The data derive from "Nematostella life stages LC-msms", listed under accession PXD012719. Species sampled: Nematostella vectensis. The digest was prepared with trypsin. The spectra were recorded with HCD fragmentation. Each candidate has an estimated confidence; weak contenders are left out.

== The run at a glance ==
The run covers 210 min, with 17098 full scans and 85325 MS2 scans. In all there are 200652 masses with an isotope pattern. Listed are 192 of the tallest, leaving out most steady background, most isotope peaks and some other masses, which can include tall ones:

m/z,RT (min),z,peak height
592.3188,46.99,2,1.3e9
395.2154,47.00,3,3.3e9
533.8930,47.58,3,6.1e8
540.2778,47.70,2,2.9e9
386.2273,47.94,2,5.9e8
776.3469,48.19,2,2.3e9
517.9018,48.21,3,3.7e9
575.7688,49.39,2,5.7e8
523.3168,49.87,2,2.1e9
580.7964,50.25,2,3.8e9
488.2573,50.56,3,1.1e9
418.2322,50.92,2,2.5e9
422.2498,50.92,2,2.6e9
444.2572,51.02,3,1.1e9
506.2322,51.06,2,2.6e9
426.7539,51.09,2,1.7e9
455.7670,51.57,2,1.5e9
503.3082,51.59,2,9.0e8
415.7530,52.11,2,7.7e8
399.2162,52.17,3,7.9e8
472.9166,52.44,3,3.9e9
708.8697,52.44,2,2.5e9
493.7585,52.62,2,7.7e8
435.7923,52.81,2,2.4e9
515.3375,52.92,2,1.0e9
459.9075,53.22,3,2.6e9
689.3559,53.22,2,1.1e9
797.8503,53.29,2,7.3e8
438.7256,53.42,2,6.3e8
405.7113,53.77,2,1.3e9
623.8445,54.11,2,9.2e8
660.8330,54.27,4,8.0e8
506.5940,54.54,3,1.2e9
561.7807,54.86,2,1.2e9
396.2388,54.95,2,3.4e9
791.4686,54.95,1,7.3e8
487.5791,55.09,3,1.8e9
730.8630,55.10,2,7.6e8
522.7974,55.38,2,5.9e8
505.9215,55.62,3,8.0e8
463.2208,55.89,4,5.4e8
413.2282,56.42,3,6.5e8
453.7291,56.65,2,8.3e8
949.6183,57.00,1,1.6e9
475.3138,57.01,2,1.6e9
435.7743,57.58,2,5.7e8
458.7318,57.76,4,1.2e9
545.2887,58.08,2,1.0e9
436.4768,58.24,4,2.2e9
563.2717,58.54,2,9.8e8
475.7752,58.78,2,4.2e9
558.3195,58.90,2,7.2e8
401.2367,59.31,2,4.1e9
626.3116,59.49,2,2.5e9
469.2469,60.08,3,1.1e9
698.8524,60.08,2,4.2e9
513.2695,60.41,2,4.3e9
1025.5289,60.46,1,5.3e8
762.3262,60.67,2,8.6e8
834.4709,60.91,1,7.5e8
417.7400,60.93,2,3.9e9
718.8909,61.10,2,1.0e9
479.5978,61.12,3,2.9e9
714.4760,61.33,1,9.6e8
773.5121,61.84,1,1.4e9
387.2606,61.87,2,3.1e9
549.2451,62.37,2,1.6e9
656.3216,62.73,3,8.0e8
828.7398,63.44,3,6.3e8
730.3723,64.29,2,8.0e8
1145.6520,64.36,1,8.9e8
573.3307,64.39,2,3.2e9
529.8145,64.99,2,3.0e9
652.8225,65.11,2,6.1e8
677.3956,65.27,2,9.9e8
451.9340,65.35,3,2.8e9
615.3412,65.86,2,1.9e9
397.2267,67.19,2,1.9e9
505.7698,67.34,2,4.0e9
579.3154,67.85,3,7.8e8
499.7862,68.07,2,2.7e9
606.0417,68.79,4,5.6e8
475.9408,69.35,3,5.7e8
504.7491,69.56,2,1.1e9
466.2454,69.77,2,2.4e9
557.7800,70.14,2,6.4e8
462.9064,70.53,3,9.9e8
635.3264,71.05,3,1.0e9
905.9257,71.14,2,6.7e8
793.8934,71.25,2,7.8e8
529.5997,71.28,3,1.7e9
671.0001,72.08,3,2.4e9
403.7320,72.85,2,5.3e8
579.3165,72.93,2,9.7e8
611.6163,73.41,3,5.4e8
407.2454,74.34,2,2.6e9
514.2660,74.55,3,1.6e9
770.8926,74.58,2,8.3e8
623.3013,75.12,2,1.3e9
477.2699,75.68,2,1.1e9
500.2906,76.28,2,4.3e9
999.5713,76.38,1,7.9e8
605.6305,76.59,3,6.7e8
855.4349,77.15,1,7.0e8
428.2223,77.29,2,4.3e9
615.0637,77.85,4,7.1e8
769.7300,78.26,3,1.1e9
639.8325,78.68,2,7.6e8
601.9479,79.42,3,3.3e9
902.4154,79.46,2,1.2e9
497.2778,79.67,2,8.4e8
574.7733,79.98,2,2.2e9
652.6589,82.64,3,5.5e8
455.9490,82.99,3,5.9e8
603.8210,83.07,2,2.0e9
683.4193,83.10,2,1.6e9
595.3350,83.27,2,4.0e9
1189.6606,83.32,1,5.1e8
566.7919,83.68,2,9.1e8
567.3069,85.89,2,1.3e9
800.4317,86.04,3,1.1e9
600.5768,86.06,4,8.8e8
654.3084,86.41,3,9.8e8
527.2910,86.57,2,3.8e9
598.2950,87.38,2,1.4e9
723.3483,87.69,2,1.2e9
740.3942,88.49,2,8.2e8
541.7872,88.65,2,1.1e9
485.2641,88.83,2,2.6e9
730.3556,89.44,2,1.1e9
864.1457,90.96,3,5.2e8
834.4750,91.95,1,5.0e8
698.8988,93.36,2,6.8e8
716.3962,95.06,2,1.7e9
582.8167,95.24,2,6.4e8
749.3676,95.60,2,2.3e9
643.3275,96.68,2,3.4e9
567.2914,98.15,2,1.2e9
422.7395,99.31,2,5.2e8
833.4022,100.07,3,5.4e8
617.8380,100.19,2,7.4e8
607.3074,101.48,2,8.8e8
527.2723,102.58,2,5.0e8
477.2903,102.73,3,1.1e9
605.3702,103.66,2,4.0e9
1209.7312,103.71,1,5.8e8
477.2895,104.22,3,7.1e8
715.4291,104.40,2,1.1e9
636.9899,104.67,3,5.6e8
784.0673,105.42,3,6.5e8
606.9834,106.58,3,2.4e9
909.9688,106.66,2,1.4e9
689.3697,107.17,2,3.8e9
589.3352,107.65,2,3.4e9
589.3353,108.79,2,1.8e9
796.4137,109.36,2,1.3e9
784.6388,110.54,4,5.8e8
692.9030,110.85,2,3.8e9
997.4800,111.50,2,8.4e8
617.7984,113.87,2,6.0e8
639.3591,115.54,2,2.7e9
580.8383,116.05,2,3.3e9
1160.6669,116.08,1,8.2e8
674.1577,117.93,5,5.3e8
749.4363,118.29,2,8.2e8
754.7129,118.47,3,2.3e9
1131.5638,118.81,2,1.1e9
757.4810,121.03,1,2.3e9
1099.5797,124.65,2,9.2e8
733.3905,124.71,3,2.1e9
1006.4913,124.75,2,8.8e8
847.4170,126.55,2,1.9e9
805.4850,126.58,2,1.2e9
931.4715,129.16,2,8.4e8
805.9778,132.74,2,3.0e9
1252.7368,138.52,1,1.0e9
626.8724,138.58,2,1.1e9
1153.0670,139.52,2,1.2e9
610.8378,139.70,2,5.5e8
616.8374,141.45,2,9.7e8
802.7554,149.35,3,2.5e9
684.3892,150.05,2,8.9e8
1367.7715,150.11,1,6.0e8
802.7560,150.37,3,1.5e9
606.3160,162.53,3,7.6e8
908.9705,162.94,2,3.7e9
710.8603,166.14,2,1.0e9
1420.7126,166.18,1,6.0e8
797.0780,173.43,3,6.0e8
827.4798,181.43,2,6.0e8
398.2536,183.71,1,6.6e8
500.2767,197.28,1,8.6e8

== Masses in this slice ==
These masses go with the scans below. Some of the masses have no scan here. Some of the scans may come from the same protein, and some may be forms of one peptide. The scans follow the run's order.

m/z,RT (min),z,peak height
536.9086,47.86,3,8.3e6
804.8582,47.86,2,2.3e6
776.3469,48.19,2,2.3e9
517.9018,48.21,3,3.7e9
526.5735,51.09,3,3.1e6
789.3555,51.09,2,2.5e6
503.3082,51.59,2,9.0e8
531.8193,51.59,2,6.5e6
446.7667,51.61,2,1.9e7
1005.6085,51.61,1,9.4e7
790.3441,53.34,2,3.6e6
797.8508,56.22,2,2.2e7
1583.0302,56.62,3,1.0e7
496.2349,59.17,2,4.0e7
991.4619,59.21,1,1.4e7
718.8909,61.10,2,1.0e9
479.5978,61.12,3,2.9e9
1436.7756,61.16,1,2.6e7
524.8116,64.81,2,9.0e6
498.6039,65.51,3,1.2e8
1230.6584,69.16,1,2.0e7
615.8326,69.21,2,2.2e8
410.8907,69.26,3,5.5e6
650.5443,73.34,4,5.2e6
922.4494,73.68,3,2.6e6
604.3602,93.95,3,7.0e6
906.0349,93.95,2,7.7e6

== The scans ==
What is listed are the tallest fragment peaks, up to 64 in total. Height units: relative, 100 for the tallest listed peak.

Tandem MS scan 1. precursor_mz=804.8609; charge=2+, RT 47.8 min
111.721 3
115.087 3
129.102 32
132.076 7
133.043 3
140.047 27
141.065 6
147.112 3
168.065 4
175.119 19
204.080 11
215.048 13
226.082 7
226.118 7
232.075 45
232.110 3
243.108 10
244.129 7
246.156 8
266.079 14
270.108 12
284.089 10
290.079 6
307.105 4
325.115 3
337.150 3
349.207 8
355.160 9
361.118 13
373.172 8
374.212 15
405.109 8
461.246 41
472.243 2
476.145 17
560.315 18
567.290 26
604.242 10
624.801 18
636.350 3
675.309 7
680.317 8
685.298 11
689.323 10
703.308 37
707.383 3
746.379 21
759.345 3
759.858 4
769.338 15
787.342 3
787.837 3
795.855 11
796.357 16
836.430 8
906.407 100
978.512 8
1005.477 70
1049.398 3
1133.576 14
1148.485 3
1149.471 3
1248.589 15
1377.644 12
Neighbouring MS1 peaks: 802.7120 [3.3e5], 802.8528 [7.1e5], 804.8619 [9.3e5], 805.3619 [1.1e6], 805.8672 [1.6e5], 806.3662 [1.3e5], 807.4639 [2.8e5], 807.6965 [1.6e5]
Peaks accounted for: {"imm C(cam)": 133.04, "y1": 175.12, "a2": 204.08, "b2": 232.08, "internal DK": 244.13, "y2": 246.16, "internal C[Carbamidomethyl]E": 290.08, "internal EDK-H2O": 355.16, "b3": 361.12, "internal EDK": 373.17, "y4": 374.21, "internal C[Carbamidomethyl]ED": 405.11, "y5": 461.25, "internal EDKV": 472.24, "b4": 476.15, "y6": 560.32, "y10++": 567.29, "b5": 604.24, "y11++": 624.80, "a6": 675.31, "y12-H2O++": 680.32, "b6-H2O": 685.30, "y12++": 689.32, "b6": 703.31, "y7": 746.38, "y13++": 769.34, "parent-H2O++": 795.86, "parent-H2O++ isotope": 796.36, "y8": 906.41, "y9": 1005.48, "b8": 1049.40, "y10": 1133.58, "b9": 1148.49, "y11": 1248.59, "y12": 1377.64}
Best hit: AC[Carbamidomethyl]EDKVC[Carbamidomethyl]E[Carbamidomethyl]VSGAAR, probability 0.90
Protein: Vitellogenin (NEMVEDRAFT_v1g205229, A7S177)

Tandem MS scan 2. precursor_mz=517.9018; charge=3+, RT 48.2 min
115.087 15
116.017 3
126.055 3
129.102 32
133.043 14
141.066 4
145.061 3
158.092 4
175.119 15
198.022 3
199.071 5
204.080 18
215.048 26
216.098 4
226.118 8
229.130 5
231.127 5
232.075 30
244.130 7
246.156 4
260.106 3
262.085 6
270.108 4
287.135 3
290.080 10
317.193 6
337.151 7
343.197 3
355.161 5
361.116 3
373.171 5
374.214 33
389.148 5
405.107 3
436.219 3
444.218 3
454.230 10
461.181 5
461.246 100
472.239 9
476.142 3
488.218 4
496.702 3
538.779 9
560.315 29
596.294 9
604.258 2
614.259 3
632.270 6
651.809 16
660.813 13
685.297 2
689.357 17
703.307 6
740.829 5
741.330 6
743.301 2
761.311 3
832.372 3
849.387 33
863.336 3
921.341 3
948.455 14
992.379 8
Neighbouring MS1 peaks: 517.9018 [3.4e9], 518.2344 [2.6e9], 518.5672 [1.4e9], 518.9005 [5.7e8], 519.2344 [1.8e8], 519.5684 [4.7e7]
Compared with scan 1, the neutral mass is about 57.02 Da lighter. Recurring here: scan 1's b3, b4, b6, y1, y2, y4, y5 and y6. Shifted by that mass, divided by the ion's charge: scan 1's b8 to 992.38, y7 to 689.36, y8 to 849.39, y9 to 948.46, y10++ to 538.78.
Peaks accounted for: {"imm C(cam)": 133.04, "internal SG": 145.06, "y1-NH3": 158.09, "y1": 175.12, "a2": 204.08, "internal SGA": 216.10, "y2-NH3": 229.13, "y5++": 231.13, "b2": 232.08, "internal DK": 244.13, "y2": 246.16, "internal VC[Carbamidomethyl]": 260.11, "internal C[Carbamidomethyl]E-CO": 262.09, "internal SGAA": 287.14, "internal C[Carbamidomethyl]E": 290.08, "y3": 317.19, "internal DKV": 343.20, "internal EDK-H2O": 355.16, "b3": 361.12, "internal EDK": 373.17, "y4": 374.21, "internal VC[Carbamidomethyl]E": 389.15, "internal C[Carbamidomethyl]ED": 405.11, "y5-NH3": 444.22, "y5": 461.25, "internal EDKV": 472.24, "b4": 476.14, "internal VC[Carbamidomethyl]EV": 488.22, "y10++": 538.78, "y6": 560.32, "y11++": 596.29, "y12-H2O++": 651.81, "y12++": 660.81, "b6-H2O": 685.30, "y7": 689.36, "b6": 703.31, "y13++": 740.83, "y13++ isotope": 741.33, "y8": 849.39, "b7": 863.34, "y9": 948.46, "b8": 992.38}
Best hit: AC[Carbamidomethyl]EDKVC[Carbamidomethyl]EVSGAAR, probability 0.99
Protein: Vitellogenin (NEMVEDRAFT_v1g205229, A7S177)

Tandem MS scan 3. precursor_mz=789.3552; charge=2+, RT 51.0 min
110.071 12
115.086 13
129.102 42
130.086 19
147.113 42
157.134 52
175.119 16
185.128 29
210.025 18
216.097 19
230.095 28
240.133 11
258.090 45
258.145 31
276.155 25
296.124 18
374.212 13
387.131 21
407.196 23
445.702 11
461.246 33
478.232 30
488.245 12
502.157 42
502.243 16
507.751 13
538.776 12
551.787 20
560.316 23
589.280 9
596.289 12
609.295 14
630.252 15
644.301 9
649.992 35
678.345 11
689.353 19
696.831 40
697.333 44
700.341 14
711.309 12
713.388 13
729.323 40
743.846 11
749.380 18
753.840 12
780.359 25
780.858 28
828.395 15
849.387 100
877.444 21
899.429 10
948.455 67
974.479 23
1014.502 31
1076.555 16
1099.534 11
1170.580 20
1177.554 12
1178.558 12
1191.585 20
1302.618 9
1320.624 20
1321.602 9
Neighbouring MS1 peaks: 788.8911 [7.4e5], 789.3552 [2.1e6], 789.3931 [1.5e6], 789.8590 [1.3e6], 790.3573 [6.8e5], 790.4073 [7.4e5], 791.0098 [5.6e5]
Relative to scan 2, this peptide measures about 26.01 Da heavier. Shared peaks include scan 2's y4, y5, y6, y7, y8, y9, y10++ and y11++. Moved by the same mass: scan 2's b2 to 258.09, b3 to 387.13, b4 to 502.16, b6 to 729.32.
Peaks accounted for: {"y1": 175.12, "internal SGA": 216.10, "a2": 230.10, "b2": 258.09, "y4": 374.21, "b3": 387.13, "y5": 461.25, "b4": 502.16, "y10++": 538.78, "y6": 560.32, "y11++": 596.29, "b5": 630.25, "y7": 689.35, "b6-H2O": 711.31, "b6": 729.32, "parent-H2O++": 780.36, "parent-H2O++ isotope": 780.86, "y8": 849.39, "y9": 948.46, "y10": 1076.56, "y11": 1191.59, "y12-H2O": 1302.62, "y12": 1320.62}
Best hit: [Delta:H(2)C(2)]-AC[Carbamidomethyl]EDKVC[Carbamidomethyl]EVSGAAR, probability 0.90
Protein: Vitellogenin (NEMVEDRAFT_v1g205229, A7S177)

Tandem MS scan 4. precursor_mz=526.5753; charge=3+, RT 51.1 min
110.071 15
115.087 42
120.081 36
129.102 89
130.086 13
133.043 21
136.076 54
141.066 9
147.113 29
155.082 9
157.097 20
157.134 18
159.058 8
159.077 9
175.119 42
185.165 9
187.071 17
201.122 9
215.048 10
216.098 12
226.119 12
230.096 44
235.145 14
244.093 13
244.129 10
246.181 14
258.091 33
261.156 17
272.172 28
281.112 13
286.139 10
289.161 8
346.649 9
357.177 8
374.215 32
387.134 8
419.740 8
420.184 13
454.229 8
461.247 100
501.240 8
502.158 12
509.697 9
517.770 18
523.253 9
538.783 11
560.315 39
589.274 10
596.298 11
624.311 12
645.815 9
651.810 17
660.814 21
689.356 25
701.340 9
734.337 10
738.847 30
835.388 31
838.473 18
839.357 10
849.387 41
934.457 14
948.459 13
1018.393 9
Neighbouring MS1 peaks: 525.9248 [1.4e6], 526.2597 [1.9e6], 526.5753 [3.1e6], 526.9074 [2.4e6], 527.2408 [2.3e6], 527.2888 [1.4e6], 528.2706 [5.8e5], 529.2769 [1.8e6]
Same neutral mass as scan 3, at another charge and at about the same time. Shared peaks include scan 3's y4, y5, y6, y7, y8, y9, y10++ and y11++.
Peaks accounted for: {"imm C(cam)": 133.04, "y1": 175.12, "internal SGA": 216.10, "internal VSG-H2O": 226.12, "a2": 230.10, "internal VSG": 244.13, "b2": 258.09, "y4": 374.22, "b3": 387.13, "y5": 461.25, "b4": 502.16, "b8++": 509.70, "y10++": 538.78, "y6": 560.32, "y11++": 596.30, "y12-H2O++": 651.81, "y12++": 660.81, "y7": 689.36, "y8": 849.39, "y9": 948.46, "b8": 1018.39}
Best hit: [Delta:H(2)C(2)]-AC[Carbamidomethyl]EDKVC[Carbamidomethyl]EVSGAAR, probability 0.85
Protein: Vitellogenin (NEMVEDRAFT_v1g205229, A7S177)

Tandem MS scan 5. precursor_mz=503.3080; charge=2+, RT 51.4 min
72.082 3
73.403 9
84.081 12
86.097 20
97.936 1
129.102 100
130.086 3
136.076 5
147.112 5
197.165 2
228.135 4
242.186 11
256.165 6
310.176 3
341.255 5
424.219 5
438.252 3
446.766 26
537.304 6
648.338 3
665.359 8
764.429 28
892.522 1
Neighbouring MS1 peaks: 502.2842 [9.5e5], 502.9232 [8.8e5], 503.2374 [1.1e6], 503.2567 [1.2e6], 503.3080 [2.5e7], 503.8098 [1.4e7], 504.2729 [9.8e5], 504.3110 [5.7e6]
Peaks accounted for: {"imm V": 72.08, "imm K-NH3": 84.08, "imm L/I": 86.10, "y1-H2O": 129.10, "y1-NH3": 130.09, "imm Y": 136.08, "y1": 147.11, "internal VQ": 228.14, "b2": 242.19, "y2": 310.18, "b3": 341.26, "y3": 424.22, "y7-NH3++": 438.25, "y7++": 446.77, "y4": 537.30, "y5-NH3": 648.34, "y5": 665.36, "y6": 764.43, "y7": 892.52}
Best hit: IKVQINYK, probability 0.99
Protein: Vitellogenin (NEMVEDRAFT_v1g205229, A7S177)

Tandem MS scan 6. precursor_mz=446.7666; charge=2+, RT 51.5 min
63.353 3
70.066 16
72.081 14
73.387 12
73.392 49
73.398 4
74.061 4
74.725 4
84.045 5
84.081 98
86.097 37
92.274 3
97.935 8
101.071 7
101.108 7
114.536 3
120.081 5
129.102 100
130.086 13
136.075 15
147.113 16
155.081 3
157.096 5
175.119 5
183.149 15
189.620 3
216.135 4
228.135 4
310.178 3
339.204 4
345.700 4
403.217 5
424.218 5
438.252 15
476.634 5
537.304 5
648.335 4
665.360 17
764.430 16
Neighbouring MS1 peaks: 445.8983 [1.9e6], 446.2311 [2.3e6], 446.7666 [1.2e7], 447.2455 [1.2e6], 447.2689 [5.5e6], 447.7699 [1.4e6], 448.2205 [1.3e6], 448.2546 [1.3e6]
Relative to scan 5, this peptide measures about 113.08 Da lighter. The two peak together, so the shorter may have broken off the longer in the ion source. Shared peaks include that scan's y1, y2, y3, y4, y5 and y6.
Peaks accounted for: {"imm V": 72.08, "imm Q-NH3": 84.05, "imm K-NH3": 84.08, "imm L/I": 86.10, "imm Q": 101.07, "a1": 101.11, "y1-H2O": 129.10, "y1-NH3": 130.09, "imm Y": 136.08, "y1": 147.11, "y2": 310.18, "b3-NH3": 339.20, "y3": 424.22, "parent-NH3++": 438.25, "y4": 537.30, "y5-NH3": 648.34, "y5": 665.36, "y6": 764.43}
Best hit: KVQINYK, probability 0.99
Protein: Vitellogenin (NEMVEDRAFT_v1g205229, A7S177)

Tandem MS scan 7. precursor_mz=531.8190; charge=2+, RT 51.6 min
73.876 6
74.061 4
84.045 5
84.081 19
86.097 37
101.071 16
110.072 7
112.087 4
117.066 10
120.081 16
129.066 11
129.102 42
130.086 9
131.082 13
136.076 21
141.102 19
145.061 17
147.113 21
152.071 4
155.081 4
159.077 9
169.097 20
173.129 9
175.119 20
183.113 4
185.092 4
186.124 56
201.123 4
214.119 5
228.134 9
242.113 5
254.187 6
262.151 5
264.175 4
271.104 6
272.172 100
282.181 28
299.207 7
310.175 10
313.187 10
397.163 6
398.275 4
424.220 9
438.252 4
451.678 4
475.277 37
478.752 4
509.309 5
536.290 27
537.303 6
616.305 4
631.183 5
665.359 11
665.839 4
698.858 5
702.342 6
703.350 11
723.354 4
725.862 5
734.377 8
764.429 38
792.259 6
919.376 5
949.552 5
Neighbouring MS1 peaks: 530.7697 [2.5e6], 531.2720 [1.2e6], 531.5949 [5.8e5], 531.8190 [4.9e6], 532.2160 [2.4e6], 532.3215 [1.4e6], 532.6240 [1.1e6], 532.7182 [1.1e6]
Peaks accounted for: -
Best hit: no confident match

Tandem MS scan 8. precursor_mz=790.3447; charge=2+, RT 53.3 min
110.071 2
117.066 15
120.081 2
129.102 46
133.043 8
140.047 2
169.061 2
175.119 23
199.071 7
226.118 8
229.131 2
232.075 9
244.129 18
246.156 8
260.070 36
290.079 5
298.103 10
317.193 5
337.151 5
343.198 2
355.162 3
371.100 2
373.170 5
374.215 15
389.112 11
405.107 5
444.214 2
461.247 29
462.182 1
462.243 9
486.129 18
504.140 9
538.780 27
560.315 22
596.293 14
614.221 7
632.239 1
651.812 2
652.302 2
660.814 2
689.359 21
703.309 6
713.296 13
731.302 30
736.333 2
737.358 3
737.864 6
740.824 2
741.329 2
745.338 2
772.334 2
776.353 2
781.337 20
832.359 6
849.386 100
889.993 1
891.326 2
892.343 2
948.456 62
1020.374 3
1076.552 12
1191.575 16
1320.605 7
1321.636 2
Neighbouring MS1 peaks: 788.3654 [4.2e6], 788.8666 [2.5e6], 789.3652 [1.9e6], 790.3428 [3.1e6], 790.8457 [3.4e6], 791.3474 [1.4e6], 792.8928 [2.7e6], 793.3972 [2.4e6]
Against scan 2, the neutral mass is about 27.99 Da heavier. Recurring here: scan 2's y6, y7, y8, y9, y10++, y11++, y12++ and y13++. Moved by the same mass: that scan's b2 to 260.07, b3 to 389.11, b4 to 504.14, b6 to 731.30, b7 to 891.33.
Peaks accounted for: {"imm C(cam)": 133.04, "y1": 175.12, "y2-NH3": 229.13, "a2": 232.08, "internal DK": 244.13, "y2": 246.16, "b2": 260.07, "internal C[Carbamidomethyl]E": 290.08, "y3": 317.19, "internal DKV": 343.20, "internal EDK-H2O": 355.16, "b3-H2O": 371.10, "internal EDK": 373.17, "y4": 374.22, "b3": 389.11, "internal C[Carbamidomethyl]ED": 405.11, "y5": 461.25, "b4-H2O": 486.13, "b4": 504.14, "y10++": 538.78, "y6": 560.32, "y11++": 596.29, "b5-H2O": 614.22, "b5": 632.24, "y12-H2O++": 651.81, "y12-NH3++": 652.30, "y12++": 660.81, "y7": 689.36, "a6": 703.31, "b6-H2O": 713.30, "b6": 731.30, "y13++": 740.82, "y13++ isotope": 741.33, "parent-H2O++": 781.34, "y8-NH3": 832.36, "y8": 849.39, "b7": 891.33, "y9": 948.46, "b8": 1020.37, "y10": 1076.55, "y11": 1191.58}
Best hit: [Formyl]-AC[Carbamidomethyl]EDKVC[Carbamidomethyl]EVSGAAR, probability 0.85
Protein: Vitellogenin (NEMVEDRAFT_v1g205229, A7S177)

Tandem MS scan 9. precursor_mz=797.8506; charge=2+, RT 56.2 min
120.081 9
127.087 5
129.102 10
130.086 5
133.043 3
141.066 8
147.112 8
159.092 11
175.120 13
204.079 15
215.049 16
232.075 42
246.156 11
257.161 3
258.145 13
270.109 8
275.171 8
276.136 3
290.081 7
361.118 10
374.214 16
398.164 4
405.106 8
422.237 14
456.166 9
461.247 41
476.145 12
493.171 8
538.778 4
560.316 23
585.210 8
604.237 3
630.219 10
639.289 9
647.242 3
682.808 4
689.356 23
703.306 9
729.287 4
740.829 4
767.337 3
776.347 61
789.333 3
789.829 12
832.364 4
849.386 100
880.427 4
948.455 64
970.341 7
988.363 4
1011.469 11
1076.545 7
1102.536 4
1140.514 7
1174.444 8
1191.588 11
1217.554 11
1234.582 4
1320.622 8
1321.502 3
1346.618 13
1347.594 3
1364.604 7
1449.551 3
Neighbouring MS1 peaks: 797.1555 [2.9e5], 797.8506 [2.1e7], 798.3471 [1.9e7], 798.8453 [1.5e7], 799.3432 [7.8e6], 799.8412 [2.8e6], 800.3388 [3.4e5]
Against scan 1, this peptide measures about 14.02 Da lighter. Recurring here: that scan's b2, b3, b4, y1, y2, y4, y5 and y6. Moved by the same mass: scan 1's y11 to 1234.58.
Peaks accounted for: {"imm C(cam)": 133.04, "y1": 175.12, "a2": 204.08, "b2": 232.08, "y2": 246.16, "internal C[Carbamidomethyl]E": 290.08, "b3": 361.12, "y4": 374.21, "internal C[Carbamidomethyl]ED": 405.11, "y5": 461.25, "b4": 476.15, "y6": 560.32, "b5-NH3": 630.22, "b5": 647.24, "y7": 689.36, "b6-NH3": 729.29, "parent-NH3++": 789.33, "y8-NH3": 832.36, "y8": 849.39, "y9": 948.46, "y10-NH3": 1102.54, "y11-NH3": 1217.55, "y11": 1234.58}
Best hit: AC[Carbamidomethyl]EDK[Carbamyl]VC[Carbamidomethyl]EVSGAAR, probability 0.90
Protein: Vitellogenin (NEMVEDRAFT_v1g205229, A7S177)

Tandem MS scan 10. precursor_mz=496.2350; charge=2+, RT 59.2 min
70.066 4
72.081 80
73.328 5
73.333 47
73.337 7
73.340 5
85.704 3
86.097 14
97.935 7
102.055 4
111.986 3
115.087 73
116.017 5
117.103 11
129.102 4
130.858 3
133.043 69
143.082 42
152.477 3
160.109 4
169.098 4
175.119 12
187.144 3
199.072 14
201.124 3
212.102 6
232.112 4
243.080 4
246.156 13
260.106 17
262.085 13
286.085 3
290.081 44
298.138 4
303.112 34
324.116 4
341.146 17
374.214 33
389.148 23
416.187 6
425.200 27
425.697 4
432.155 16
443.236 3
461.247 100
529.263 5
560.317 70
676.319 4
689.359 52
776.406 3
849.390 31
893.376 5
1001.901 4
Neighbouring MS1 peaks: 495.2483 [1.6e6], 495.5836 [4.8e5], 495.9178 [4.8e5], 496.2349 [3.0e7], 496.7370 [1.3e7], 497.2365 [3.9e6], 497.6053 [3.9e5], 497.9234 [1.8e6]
Relative to scan 9, the neutral mass is about 603.23 Da lighter. Shared peaks include scan 9's y1, y2, y4, y5, y6, y7 and y8.
Peaks accounted for: {"imm V": 72.08, "imm E": 102.06, "a1": 115.09, "imm C(cam)": 133.04, "b1": 143.08, "y1": 175.12, "y2": 246.16, "internal C[Carbamidomethyl]E-CO": 262.09, "internal C[Carbamidomethyl]E": 290.08, "b2": 303.11, "y4": 374.21, "internal C[Carbamidomethyl]EV": 389.15, "y8++": 425.20, "b3": 432.16, "y5-H2O": 443.24, "y5": 461.25, "y6": 560.32, "y7": 689.36, "y8": 849.39}
Best hit: [Carbamyl]-VC[Carbamidomethyl]EVSGAAR, probability 0.85
Protein: Vitellogenin (NEMVEDRAFT_v1g205229, A7S177)

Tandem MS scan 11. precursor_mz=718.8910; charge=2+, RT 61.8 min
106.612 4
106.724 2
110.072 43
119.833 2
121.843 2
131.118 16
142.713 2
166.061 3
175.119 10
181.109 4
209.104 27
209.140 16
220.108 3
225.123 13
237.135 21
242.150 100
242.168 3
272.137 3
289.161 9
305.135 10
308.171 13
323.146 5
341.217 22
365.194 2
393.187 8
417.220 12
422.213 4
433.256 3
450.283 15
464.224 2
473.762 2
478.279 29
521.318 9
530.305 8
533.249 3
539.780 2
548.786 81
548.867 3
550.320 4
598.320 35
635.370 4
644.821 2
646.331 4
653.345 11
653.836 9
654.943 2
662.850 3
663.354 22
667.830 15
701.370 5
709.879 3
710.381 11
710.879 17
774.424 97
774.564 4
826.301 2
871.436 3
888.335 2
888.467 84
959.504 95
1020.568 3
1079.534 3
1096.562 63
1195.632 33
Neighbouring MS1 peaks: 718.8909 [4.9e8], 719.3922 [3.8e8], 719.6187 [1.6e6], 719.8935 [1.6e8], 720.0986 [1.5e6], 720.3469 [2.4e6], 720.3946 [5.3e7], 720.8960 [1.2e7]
Peaks accounted for: {"imm H": 110.07, "y1": 175.12, "internal HA-CO": 181.11, "internal HA": 209.10, "internal VH-CO": 209.14, "b2-NH3": 225.12, "internal VH": 237.14, "b2": 242.15, "y2-NH3": 272.14, "y2": 289.16, "internal VHA": 308.17, "internal HAN": 323.15, "b3": 341.22, "internal QVH": 365.19, "y3": 417.22, "internal VHAN": 422.21, "a4": 450.28, "b4": 478.28, "y4": 530.31, "y9++": 548.79, "y10++": 598.32, "b6-NH3": 646.33, "y11-NH3++": 653.84, "b6": 663.35, "parent-H2O++": 709.88, "parent-NH3++": 710.38, "parent-NH3++ isotope": 710.88, "y6": 774.42, "y7-NH3": 871.44, "y7": 888.47, "y8": 959.50, "b9": 1020.57, "y9-NH3": 1079.53, "y9": 1096.56, "y10": 1195.63}
Best hit: IQVHANPFLQNR, probability 0.99
Protein: Vitellogenin (NEMVEDRAFT_v1g205229, A7S177)

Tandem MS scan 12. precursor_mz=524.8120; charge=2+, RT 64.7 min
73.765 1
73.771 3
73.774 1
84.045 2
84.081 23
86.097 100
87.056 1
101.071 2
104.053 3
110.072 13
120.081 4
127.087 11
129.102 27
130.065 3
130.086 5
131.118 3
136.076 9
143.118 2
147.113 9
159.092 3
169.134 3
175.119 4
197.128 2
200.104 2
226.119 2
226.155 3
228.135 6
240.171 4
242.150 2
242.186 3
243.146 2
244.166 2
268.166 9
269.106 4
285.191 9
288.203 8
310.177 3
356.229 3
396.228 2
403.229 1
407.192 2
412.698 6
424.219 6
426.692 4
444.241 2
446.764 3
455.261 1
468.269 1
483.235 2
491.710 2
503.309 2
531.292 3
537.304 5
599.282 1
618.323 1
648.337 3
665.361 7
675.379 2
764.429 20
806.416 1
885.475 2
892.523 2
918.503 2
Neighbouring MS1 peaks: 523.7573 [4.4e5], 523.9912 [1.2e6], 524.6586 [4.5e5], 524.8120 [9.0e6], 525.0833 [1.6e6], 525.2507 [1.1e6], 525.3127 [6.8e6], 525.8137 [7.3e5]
Compared with scan 5, the neutral mass is about 43.01 Da heavier. The peaks in common include that scan's y1, y2, y3, y4, y5, y6, y7 and y7++. Shifted by that mass: that scan's b2 to 285.19.
Peaks accounted for: {"imm Q-NH3": 84.05, "imm K-NH3": 84.08, "imm L/I": 86.10, "imm N": 87.06, "imm Q": 101.07, "a1": 129.10, "y1-NH3": 130.09, "imm Y": 136.08, "y1": 147.11, "internal VQ": 228.14, "internal QI": 242.15, "b2-NH3": 268.17, "b2": 285.19, "y2": 310.18, "internal KVQ": 356.23, "y3-NH3": 407.19, "y3": 424.22, "y7++": 446.76, "internal VQIN": 455.26, "y4": 537.30, "y5-NH3": 648.34, "y5": 665.36, "y6": 764.43, "b7-NH3": 885.48, "y7": 892.52}
Best hit: [Carbamyl]-IKVQINYK, probability 0.80; else IK[Carbamyl]VQINYK, probability 0.05
Localization is not certain.
Protein: Vitellogenin (NEMVEDRAFT_v1g205229, A7S177)

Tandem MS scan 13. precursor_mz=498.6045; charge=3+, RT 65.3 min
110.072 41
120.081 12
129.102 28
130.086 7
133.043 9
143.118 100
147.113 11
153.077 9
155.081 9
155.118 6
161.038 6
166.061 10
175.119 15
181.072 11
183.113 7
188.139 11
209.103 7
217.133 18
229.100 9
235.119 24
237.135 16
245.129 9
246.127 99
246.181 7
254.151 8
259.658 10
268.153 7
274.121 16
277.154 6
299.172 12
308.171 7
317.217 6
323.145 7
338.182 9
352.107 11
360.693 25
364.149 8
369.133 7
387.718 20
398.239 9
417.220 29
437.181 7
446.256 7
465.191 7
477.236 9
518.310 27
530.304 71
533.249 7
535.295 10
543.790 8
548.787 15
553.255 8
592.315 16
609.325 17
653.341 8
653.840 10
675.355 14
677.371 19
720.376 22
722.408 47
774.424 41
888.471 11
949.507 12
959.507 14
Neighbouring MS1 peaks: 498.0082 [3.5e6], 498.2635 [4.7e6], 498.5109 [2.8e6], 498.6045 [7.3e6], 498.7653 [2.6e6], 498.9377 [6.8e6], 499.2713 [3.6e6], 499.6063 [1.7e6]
Compared with scan 11, this peptide measures about 57.02 Da heavier. Shared peaks include that scan's y1, y3, y4, y6, y7, y8 and y9++. Moved by the same mass: that scan's b2 to 299.17, b3 to 398.24, b4 to 535.30, b6 to 720.38.
Peaks accounted for: {"imm H": 110.07, "imm F": 120.08, "a1": 143.12, "y1": 175.12, "internal HA": 209.10, "internal PF-CO": 217.13, "internal VH": 237.14, "internal PF": 245.13, "b4++": 268.15, "b2": 299.17, "internal VHA": 308.17, "internal HAN": 323.15, "b6++": 360.69, "y6++": 387.72, "b3": 398.24, "y3": 417.22, "y4": 530.30, "b4": 535.30, "y9++": 548.79, "y11-NH3++": 653.84, "y5": 677.37, "b6": 720.38, "y6": 774.42, "y7": 888.47, "y8": 959.51}
Best hit: [Carbamidomethyl]-IQVHANPFLQNR, probability 0.70
Protein: Vitellogenin (NEMVEDRAFT_v1g205229, A7S177), if the peptide is right

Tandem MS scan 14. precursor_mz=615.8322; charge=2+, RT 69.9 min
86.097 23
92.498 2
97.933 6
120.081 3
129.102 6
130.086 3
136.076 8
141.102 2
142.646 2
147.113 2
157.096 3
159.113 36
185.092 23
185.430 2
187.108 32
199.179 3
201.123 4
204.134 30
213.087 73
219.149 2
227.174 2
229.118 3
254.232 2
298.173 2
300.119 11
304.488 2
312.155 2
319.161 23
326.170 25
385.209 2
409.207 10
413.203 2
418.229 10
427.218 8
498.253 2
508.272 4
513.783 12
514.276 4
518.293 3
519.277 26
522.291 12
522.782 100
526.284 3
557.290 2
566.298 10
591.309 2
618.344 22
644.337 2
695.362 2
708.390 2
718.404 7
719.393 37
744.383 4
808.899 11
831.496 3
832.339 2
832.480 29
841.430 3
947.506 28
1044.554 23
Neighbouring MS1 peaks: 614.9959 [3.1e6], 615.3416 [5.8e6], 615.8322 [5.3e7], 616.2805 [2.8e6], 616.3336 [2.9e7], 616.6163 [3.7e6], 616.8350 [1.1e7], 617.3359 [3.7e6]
Peaks accounted for: {"imm L/I": 86.10, "y1-H2O": 129.10, "y1-NH3": 130.09, "y1": 147.11, "internal SP-CO": 157.10, "a2": 159.11, "internal SP": 185.09, "b2": 187.11, "internal TV": 201.12, "y2": 204.13, "internal PD": 213.09, "internal DL": 229.12, "internal SPD": 300.12, "y3": 319.16, "internal PDL": 326.17, "internal SPDL": 413.20, "y4": 418.23, "internal PDLT": 427.22, "y5": 519.28, "y10++": 522.78, "internal PDLTV": 526.28, "y11-H2O++": 557.29, "y11++": 566.30, "y6": 618.34, "y7": 719.39, "y8": 832.48, "y9": 947.51, "y10": 1044.55}
Best hit: VSPDLTVTVN[Deamidated]GK, probability 0.99
Protein: Vitellogenin (NEMVEDRAFT_v1g205229, A7S177)

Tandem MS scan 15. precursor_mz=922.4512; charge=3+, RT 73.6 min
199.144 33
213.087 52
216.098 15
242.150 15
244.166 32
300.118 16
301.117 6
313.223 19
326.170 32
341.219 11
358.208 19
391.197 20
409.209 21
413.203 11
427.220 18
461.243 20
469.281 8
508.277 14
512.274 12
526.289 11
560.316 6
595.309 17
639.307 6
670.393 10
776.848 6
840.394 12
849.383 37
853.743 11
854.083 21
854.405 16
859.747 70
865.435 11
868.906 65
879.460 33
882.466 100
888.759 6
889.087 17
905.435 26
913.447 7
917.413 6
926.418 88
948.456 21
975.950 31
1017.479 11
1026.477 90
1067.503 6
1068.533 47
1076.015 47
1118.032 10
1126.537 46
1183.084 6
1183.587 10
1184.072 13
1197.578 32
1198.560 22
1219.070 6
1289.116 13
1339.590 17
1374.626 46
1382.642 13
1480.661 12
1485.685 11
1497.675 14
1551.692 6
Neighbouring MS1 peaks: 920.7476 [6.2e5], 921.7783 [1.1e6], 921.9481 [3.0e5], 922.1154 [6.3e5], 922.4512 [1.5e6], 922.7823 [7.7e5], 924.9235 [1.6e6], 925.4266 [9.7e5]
Peaks accounted for: {"internal SGA": 216.10, "internal SPD": 300.12, "internal PDL": 326.17, "internal SPDL": 413.20, "internal PDLT": 427.22, "y5": 461.24, "b5": 512.27, "internal PDLTV": 526.29, "y6": 560.32, "b6-H2O": 595.31, "y15++": 840.39, "y8": 849.38, "y24+++": 859.75, "y16++": 868.91, "y25+++": 888.76, "y25+++ isotope": 889.09, "y17-H2O++": 917.41, "y17++": 926.42, "y9": 948.46, "y18++": 975.95, "y19-H2O++": 1017.48, "y19++": 1026.48, "y20-NH3++": 1067.50, "y20++": 1076.02, "y21-NH3++": 1118.03, "y21++": 1126.54, "y22++": 1183.08, "y22++ isotope": 1183.59, "y24++": 1289.12, "y13": 1480.66, "y14": 1551.69}
Best hit: VSPDLTVTVN[Deamidated]GKAC[Carbamidomethyl]EDKVC[Carbamidomethyl]EVSGAAR via the M+2 peak, probability 0.90
Protein: Vitellogenin (NEMVEDRAFT_v1g205229, A7S177)

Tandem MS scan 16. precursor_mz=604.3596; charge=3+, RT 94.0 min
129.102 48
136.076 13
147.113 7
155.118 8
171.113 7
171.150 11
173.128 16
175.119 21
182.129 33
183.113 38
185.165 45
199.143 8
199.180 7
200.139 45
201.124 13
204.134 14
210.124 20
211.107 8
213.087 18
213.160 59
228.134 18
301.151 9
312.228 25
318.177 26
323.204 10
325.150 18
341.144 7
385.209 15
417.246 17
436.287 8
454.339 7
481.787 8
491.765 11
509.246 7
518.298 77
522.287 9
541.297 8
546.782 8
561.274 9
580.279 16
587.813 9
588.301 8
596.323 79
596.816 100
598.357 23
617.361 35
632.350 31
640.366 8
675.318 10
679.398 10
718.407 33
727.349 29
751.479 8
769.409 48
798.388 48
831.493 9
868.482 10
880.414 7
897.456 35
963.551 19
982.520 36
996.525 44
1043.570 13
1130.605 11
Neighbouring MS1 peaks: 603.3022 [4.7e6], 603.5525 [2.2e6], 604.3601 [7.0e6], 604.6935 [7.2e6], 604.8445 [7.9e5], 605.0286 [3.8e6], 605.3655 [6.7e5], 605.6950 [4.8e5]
Peaks accounted for: {"y1-H2O": 129.10, "y1": 147.11, "a2": 200.14, "y2": 204.13, "b2-H2O": 210.12, "b2-NH3": 211.11, "b2": 228.13, "y3-NH3": 301.15, "y3": 318.18, "b3-H2O": 323.20, "y4": 417.25, "b4-H2O": 436.29, "internal VIIK": 454.34, "b9-H2O++": 481.79, "y5": 518.30, "y10++": 522.29, "parent-H2O+++": 598.36, "y6": 617.36, "y7": 718.41, "y8": 831.49, "b9-NH3": 963.55, "y10": 1043.57, "y11": 1130.61}
Best hit: QVIIKVSPDLTVTVNGK, probability 0.99
Protein: Vitellogenin (NEMVEDRAFT_v1g205229, A7S177)
Likely also present: VIVVAFANYGR, 2+, precursor 604.84. Ions: y1 175.12, b2 213.16, b3 312.23, y4 509.25, y5 580.28, y6 727.35, y7 798.39, y8 897.46, y9 996.53

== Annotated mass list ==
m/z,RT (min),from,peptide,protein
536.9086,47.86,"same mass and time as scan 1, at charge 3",AC[Carbamidomethyl]EDKVC[Carbamidomethyl]E[Carbamidomethyl]VSGAAR,Vitellogenin (A7S177)
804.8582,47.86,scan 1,AC[Carbamidomethyl]EDKVC[Carbamidomethyl]E[Carbamidomethyl]VSGAAR,Vitellogenin (A7S177)
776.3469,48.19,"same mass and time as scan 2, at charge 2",AC[Carbamidomethyl]EDKVC[Carbamidomethyl]EVSGAAR,Vitellogenin (A7S177)
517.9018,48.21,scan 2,AC[Carbamidomethyl]EDKVC[Carbamidomethyl]EVSGAAR,Vitellogenin (A7S177)
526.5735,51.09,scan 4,[Delta:H(2)C(2)]-AC[Carbamidomethyl]EDKVC[Carbamidomethyl]EVSGAAR,Vitellogenin (A7S177)
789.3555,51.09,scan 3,[Delta:H(2)C(2)]-AC[Carbamidomethyl]EDKVC[Carbamidomethyl]EVSGAAR,Vitellogenin (A7S177)
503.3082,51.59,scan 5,IKVQINYK,Vitellogenin (A7S177)
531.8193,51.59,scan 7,no label,-
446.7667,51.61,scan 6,KVQINYK,Vitellogenin (A7S177)
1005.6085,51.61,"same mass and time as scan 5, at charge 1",IKVQINYK,Vitellogenin (A7S177)
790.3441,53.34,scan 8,[Formyl]-AC[Carbamidomethyl]EDKVC[Carbamidomethyl]EVSGAAR,Vitellogenin (A7S177)
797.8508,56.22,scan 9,AC[Carbamidomethyl]EDK[Carbamyl]VC[Carbamidomethyl]EVSGAAR,Vitellogenin (A7S177)
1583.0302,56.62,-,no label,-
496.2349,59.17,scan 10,[Carbamyl]-VC[Carbamidomethyl]EVSGAAR,Vitellogenin (A7S177)
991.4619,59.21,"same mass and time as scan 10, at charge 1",[Carbamyl]-VC[Carbamidomethyl]EVSGAAR,Vitellogenin (A7S177)
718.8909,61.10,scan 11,IQVHANPFLQNR,Vitellogenin (A7S177)
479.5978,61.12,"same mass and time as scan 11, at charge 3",IQVHANPFLQNR,Vitellogenin (A7S177)
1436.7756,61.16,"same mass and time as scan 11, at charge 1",IQVHANPFLQNR,Vitellogenin (A7S177)
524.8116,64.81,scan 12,[Carbamyl]-IKVQINYK (site uncertain),Vitellogenin (A7S177)
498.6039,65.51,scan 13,[Carbamidomethyl]-IQVHANPFLQNR (uncertain),"Vitellogenin (A7S177), if the peptide is right"
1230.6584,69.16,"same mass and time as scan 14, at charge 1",VSPDLTVTVN[Deamidated]GK,Vitellogenin (A7S177)
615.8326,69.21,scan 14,VSPDLTVTVN[Deamidated]GK,Vitellogenin (A7S177)
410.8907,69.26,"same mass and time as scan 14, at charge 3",VSPDLTVTVN[Deamidated]GK,Vitellogenin (A7S177)
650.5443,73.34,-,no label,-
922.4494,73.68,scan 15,VSPDLTVTVN[Deamidated]GKAC[Carbamidomethyl]EDKVC[Carbamidomethyl]EVSGAAR via the M+2 peak,Vitellogenin (A7S177)
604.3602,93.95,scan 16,QVIIKVSPDLTVTVNGK,Vitellogenin (A7S177)
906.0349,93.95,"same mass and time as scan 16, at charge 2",QVIIKVSPDLTVTVNGK,Vitellogenin (A7S177)

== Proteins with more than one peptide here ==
- Scans 1, 2, 3, 4, 5, 6, 8, 9, 10, 11, 12, 14, 15 and 16: 8 peptides of Vitellogenin (NEMVEDRAFT_v1g205229, A7S177). These scans cover residues 1381-1411, 1419-1426 and 1439-1450 of its 1488 residues. Scan 13 may belong here too.